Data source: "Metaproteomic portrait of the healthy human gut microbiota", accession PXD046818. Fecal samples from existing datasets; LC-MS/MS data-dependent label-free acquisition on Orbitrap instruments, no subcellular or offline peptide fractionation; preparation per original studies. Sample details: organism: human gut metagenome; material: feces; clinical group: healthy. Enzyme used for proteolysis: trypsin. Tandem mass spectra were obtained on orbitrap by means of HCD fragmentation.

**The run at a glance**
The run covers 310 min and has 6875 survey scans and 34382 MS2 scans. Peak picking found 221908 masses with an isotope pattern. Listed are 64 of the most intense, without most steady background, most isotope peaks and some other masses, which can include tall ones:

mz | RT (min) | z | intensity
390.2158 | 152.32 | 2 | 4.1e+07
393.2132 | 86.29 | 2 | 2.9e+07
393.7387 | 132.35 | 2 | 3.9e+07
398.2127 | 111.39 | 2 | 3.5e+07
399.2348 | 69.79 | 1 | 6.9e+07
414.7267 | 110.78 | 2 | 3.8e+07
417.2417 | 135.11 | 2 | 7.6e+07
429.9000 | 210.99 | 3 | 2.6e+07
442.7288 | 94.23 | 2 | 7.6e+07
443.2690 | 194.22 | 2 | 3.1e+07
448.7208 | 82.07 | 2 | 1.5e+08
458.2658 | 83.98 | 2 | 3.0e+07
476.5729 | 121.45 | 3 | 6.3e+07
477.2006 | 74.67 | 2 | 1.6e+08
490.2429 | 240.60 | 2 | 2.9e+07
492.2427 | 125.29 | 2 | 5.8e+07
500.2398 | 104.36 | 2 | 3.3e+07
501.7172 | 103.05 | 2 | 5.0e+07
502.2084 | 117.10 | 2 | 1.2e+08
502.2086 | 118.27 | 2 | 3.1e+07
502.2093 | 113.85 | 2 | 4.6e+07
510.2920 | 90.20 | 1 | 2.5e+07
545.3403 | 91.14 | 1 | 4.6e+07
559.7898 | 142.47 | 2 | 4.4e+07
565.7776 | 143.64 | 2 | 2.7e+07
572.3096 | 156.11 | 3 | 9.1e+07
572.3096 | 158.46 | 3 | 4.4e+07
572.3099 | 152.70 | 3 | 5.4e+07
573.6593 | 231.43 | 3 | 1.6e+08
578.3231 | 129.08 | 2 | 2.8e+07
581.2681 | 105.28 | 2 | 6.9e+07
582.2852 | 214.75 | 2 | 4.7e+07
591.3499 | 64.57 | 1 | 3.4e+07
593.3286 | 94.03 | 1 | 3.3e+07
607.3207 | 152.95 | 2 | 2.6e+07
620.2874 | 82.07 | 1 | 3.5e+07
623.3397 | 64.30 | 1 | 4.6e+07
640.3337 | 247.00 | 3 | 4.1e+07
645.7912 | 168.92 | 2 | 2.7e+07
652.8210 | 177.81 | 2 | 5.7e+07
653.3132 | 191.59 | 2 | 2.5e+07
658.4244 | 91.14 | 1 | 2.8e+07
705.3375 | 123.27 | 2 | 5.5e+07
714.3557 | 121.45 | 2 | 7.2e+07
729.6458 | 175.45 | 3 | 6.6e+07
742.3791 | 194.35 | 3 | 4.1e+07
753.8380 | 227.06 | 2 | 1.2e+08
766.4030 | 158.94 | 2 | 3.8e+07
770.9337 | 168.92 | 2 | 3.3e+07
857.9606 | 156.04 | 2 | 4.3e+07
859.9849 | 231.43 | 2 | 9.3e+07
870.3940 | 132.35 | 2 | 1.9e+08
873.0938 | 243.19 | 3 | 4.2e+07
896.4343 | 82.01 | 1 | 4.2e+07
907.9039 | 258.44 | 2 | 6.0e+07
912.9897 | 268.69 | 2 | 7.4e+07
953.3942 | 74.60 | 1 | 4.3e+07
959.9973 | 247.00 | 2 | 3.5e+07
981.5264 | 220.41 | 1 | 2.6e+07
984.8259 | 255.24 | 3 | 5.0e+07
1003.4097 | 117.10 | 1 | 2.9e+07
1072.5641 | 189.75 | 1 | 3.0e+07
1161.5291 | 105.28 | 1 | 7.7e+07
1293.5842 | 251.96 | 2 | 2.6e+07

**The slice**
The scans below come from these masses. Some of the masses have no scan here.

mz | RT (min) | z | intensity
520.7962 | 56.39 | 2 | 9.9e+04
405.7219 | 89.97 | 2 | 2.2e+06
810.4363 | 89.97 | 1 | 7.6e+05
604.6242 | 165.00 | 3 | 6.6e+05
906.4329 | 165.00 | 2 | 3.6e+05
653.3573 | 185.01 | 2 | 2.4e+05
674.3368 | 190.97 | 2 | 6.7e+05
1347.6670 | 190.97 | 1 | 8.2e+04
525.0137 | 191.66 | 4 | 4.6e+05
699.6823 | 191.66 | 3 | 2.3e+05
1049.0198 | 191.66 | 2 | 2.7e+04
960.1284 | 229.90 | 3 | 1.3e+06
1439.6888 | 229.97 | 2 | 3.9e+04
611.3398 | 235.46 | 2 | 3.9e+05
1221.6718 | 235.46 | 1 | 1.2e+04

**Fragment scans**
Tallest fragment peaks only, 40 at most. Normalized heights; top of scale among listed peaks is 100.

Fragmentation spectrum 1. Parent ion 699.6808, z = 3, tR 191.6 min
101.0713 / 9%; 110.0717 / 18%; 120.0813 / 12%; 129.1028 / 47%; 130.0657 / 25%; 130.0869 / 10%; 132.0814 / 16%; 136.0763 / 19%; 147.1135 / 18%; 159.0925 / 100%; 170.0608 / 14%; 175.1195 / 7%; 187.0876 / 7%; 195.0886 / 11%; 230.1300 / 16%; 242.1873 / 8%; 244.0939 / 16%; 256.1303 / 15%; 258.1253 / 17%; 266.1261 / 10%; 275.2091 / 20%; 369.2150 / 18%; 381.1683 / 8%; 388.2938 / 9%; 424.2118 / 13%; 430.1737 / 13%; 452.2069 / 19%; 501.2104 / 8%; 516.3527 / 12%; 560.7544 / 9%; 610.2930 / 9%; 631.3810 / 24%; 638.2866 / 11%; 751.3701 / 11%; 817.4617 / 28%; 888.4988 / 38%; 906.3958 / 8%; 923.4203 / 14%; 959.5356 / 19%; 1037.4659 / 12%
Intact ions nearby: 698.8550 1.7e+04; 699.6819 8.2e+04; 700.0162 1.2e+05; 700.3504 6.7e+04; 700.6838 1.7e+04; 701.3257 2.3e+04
Peaks accounted for:
147.1135: y1+ +K
275.2091: y2+ +K
388.2938: y3+ +L
516.3527: y4+ +Q
631.3810: y5+ +D
817.4617: y6+ +W
888.4988: y7+ +A
959.5356: y8+ +A
258.1253: b2+ +WA
452.2069: b4+ +GH
638.2866: b5+ +W
751.3701: b6+ +L
923.4203: b8+ +GD
1037.4659: b9+ +N
129.1028: y1-H2O+
130.0869: y1-NH3+
560.7544: b10-H2O++
230.1300: a2+
424.2118: a4+
610.2930: a5+
195.0886: GH internal
242.1873: LK internal
244.0939: DQ internal
266.1261: AGH internal
381.1683: GHW internal
430.1737: WDQ internal
501.2104: AWDQ internal
101.0713: imm(Q)
110.0717: imm(H)
159.0925: imm(W)
Sequence: WAGHWLGDNTAAWDQLKK
Confidence: 99%

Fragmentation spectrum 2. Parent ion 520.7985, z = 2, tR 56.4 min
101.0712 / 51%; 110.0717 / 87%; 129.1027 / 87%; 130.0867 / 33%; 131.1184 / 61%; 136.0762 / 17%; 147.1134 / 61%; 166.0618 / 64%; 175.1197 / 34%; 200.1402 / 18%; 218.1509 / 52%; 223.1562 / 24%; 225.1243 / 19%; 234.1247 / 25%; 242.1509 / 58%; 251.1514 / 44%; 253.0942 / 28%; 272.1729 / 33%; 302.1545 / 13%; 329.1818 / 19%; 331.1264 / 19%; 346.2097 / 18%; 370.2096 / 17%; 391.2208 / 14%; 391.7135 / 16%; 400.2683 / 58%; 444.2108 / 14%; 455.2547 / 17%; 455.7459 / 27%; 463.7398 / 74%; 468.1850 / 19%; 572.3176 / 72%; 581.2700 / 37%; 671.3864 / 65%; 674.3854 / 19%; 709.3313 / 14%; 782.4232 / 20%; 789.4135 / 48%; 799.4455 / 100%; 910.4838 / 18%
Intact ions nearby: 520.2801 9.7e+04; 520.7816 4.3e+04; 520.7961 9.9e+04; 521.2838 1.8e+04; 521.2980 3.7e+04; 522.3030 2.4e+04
Peaks accounted for:
175.1197: y1+ +R
272.1729: y2+ +P
400.2683: y3+ +K
572.3176: y5+ +GD
671.3864: y6+ +V
799.4455: y7+ +Q
242.1509: b2+ +LQ
370.2096: b3+ +Q
782.4232: y7-NH3+
391.2208: y7-H2O++
391.7135: y7-NH3++
910.4838: y8-NH3+
455.2547: y8-H2O++
455.7459: y8-NH3++
225.1243: b2-NH3+
101.0712: imm(Q)
Sequence: LQQVGDKPR
Confidence: 99%

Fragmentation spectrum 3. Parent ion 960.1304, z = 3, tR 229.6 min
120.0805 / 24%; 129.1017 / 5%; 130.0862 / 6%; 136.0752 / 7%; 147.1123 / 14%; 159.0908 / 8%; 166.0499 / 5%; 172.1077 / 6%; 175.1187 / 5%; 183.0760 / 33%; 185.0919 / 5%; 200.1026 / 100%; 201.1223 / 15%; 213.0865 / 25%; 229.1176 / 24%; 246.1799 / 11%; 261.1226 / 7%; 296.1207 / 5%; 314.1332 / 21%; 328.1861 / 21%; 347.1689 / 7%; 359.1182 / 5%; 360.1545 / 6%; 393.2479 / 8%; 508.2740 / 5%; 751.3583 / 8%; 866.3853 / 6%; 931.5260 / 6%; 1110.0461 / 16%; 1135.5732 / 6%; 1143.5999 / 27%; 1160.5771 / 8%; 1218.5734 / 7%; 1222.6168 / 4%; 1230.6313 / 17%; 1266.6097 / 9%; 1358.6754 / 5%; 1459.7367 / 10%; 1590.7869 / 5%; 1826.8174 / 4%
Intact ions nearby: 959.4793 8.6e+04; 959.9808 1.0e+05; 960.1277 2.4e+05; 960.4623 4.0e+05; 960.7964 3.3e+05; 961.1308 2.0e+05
Peaks accounted for:
147.1123: y1+ +K
246.1799: y2+ +V
393.2479: y3+ +F
508.2740: y4+ +D
751.3583: y6+ +NE
866.3853: y7+ +D
1110.0461: y19++
1160.5771: y20++ +T
1266.6097: y22++ +PD
200.1026: b2+ +AQ
347.1689: b3+ +F
129.1017: y1-H2O+
130.0862: y1-NH3+
183.0760: b2-NH3+
172.1077: a2+
185.0919: PD-CO internal
213.0865: PD internal
261.1226: PY internal
296.1207: PDT-H2O internal
314.1332: PDT internal
359.1182: DNE internal
360.1545: FPD internal
120.0805: imm(F)
136.0752: imm(Y)
159.0908: imm(W)
Sequence: AQFPDTPYIARPGNINAWDNEDFVK
Confidence: 90%

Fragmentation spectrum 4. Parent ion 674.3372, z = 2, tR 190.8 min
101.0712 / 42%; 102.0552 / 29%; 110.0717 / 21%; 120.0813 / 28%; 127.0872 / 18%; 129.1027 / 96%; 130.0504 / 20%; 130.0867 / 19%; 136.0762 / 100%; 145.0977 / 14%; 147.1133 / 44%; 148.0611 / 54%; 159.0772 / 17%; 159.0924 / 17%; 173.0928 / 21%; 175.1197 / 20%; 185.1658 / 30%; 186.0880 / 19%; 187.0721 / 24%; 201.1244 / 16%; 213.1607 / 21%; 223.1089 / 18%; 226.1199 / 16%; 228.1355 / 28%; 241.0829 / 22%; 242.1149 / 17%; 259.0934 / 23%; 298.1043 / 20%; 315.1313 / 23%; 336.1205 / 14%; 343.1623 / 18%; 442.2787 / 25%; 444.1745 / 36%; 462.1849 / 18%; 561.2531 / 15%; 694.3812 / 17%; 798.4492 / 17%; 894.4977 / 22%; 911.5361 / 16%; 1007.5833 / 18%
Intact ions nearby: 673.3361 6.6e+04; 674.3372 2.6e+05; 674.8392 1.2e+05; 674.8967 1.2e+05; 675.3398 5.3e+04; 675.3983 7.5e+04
Peaks accounted for:
148.0611: y1+ +E
462.1849: y4+ +QGE
173.0928: b2+ +AT
561.2531: b6+
130.0504: y1-H2O+
259.0934: y2-H2O+
444.1745: y4-H2O+
242.1149: b3-H2O+
343.1623: b4-H2O+
145.0977: a2+
315.1313: QGE internal
101.0712: imm(Q)
102.0552: imm(E)
Sequence: ATSTAELLVQGEE
Confidence: 85%

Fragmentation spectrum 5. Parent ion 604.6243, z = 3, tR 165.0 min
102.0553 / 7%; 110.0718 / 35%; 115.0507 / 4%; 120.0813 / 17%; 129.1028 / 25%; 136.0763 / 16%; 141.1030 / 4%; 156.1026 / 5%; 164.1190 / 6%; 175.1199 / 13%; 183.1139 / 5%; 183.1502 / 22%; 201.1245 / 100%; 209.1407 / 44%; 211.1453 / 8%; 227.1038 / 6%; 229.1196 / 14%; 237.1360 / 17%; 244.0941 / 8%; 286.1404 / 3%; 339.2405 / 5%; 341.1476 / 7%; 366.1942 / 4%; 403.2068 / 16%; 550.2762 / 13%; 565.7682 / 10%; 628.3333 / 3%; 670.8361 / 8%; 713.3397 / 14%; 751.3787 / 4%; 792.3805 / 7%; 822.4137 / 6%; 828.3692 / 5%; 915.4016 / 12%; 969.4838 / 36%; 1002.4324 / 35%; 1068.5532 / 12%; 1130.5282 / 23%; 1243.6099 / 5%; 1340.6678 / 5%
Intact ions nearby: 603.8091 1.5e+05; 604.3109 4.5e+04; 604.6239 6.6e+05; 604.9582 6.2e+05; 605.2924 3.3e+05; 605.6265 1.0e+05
Peaks accounted for:
175.1199: y1+ +R
403.2068: y4+ +GNG
550.2762: y5+ +F
713.3397: y6+ +Y
828.3692: y7+ +D
915.4016: y8+ +S
1002.4324: y9+ +S
1130.5282: y10+ +K
565.7682: y10++
1243.6099: y11+ +I
1340.6678: y12+ +P
670.8361: y12++
792.3805: y15++ +GGE
229.1196: b2+ +DL
286.1404: b3+ +G
201.1245: a2+
115.0507: GG internal
183.1502: PI-CO internal
211.1453: PI internal
227.1038: EP internal
244.0941: GGE internal
339.2405: PIK internal
341.1476: GGEP internal
628.3333: PIKSSD internal
102.0553: imm(E)
120.0813: imm(F)
136.0763: imm(Y)
Sequence: DLGGEPIKSSDYFGNGR
Confidence: 99%

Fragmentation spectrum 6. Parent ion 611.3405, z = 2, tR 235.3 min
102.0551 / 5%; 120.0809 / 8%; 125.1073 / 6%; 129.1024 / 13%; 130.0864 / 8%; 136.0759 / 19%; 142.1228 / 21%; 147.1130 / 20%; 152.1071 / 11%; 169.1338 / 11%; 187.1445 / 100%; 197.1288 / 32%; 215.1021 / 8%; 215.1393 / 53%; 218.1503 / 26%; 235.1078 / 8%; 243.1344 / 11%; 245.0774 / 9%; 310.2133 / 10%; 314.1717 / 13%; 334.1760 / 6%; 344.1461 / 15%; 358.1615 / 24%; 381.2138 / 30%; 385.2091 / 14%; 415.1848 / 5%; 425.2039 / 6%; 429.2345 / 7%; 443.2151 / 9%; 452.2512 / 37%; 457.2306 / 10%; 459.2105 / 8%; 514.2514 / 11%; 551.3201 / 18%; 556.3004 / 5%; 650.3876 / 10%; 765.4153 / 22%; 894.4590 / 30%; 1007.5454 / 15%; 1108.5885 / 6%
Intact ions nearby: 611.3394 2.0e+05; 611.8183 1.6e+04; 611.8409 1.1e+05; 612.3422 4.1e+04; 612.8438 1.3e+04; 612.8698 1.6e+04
Peaks accounted for:
147.1130: y1+ +K
218.1503: y2+ +A
381.2138: y3+ +Y
452.2512: y4+ +A
551.3201: y5+ +V
650.3876: y6+ +V
765.4153: y7+ +D
894.4590: y8+ +E
1007.5454: y9+ +L
1108.5885: y10+ +T
215.1393: b2+ +LT
129.1024: y1-H2O+
130.0864: y1-NH3+
197.1288: b2-H2O+
310.2133: b3-H2O+
187.1445: a2+
215.1021: DV internal
235.1078: AY internal
243.1344: LE internal
245.0774: ED internal
314.1717: DVV internal
334.1760: VAY internal
344.1461: EDV internal
358.1615: LED internal
385.2091: DVVA internal
443.2151: EDVV internal
457.2306: LEDV internal
459.2105: TLED internal
102.0551: imm(E)
136.0759: imm(Y)
Sequence: LTLEDVVAYAK
Confidence: 99%

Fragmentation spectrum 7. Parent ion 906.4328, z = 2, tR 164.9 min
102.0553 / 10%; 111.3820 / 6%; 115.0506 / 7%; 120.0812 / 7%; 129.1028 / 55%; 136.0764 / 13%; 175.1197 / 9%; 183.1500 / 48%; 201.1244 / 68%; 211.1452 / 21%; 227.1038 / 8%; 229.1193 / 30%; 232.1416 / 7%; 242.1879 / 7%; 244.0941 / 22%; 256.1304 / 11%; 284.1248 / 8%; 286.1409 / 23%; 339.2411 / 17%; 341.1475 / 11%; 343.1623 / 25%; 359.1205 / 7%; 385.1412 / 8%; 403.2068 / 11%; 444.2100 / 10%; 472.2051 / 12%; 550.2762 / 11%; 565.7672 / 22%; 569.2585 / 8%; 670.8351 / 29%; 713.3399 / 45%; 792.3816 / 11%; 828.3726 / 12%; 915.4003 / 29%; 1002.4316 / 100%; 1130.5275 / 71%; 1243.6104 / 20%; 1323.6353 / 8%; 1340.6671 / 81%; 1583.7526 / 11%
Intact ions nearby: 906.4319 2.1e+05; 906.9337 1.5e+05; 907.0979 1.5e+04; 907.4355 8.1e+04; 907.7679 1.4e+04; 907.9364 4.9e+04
Same neutral mass as scan 5, at another charge and at about the same time. Recurring here: that scan's y8+, y9+, y10+, y10++, y11+, y12+, y12++ and y15++.
Peaks accounted for:
175.1197: y1+ +R
232.1416: y2+ +G
403.2068: y4+ +GN
550.2762: y5+ +F
713.3399: y6+ +Y
828.3726: y7+ +D
915.4003: y8+ +S
1002.4316: y9+ +S
1130.5275: y10+ +K
565.7672: y10++
1243.6104: y11+ +I
1340.6671: y12+ +P
670.8351: y12++
1583.7526: y15+ +GGE
792.3816: y15++
229.1193: b2+ +DL
286.1409: b3+ +G
343.1623: b4+ +G
472.2051: b5+ +E
569.2585: b6+ +P
1323.6353: y12-NH3+
201.1244: a2+
444.2100: a5+
115.0506: GG internal
183.1500: PI-CO internal
211.1452: PI internal
227.1038: EP internal
242.1879: IK internal
244.0941: GGE internal
284.1248: GEP internal
339.2411: PIK internal
341.1475: GGEP internal
102.0553: imm(E)
120.0812: imm(F)
136.0764: imm(Y)
Sequence: DLGGEPIKSSDYFGNGR
Confidence: 99%

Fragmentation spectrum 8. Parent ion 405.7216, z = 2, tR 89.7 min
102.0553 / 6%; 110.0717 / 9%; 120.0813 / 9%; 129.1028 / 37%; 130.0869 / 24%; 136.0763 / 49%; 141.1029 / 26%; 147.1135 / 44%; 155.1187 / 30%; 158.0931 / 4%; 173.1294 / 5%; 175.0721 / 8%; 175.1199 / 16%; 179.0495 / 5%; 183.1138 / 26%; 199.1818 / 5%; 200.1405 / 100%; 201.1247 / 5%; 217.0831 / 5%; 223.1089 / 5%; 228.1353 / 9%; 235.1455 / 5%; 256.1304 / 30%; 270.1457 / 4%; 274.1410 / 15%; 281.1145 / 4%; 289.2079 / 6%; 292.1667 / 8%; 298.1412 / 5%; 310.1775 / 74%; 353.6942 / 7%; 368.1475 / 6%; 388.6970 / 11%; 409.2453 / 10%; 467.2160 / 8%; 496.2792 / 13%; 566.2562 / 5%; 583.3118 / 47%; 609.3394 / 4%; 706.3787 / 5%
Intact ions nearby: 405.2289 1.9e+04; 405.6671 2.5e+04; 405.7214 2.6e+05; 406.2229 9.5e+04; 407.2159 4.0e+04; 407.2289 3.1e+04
Peaks accounted for:
147.1135: y1+ +K
310.1775: y2+ +Y
409.2453: y3+ +V
496.2792: y4+ +S
583.3118: y5+ +S
228.1353: b2+ +NI
129.1028: y1-H2O+
130.0869: y1-NH3+
292.1667: y2-H2O+
298.1412: b3-NH3+
200.1405: a2+
173.1294: IS-CO internal
175.0721: SS internal
183.1138: IS-H2O internal
201.1247: IS internal
256.1304: SSV-H2O internal
274.1410: SSV internal
136.0763: imm(Y)
Sequence: NISSVYK
Confidence: 98%

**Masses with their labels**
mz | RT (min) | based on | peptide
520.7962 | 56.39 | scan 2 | LQQVGDKPR
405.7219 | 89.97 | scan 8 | NISSVYK
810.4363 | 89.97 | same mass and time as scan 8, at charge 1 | NISSVYK
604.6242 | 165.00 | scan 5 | DLGGEPIKSSDYFGNGR
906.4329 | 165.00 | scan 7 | DLGGEPIKSSDYFGNGR
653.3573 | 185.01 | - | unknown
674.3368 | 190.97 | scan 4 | ATSTAELLVQGEE
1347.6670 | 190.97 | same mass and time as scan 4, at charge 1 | ATSTAELLVQGEE
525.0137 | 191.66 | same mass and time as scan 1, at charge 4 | WAGHWLGDNTAAWDQLKK
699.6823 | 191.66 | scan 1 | WAGHWLGDNTAAWDQLKK
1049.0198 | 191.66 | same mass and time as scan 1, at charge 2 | WAGHWLGDNTAAWDQLKK
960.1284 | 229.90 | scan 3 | AQFPDTPYIARPGNINAWDNEDFVK
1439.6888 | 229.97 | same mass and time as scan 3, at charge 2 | AQFPDTPYIARPGNINAWDNEDFVK
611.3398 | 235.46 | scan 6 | LTLEDVVAYAK
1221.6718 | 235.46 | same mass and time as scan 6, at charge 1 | LTLEDVVAYAK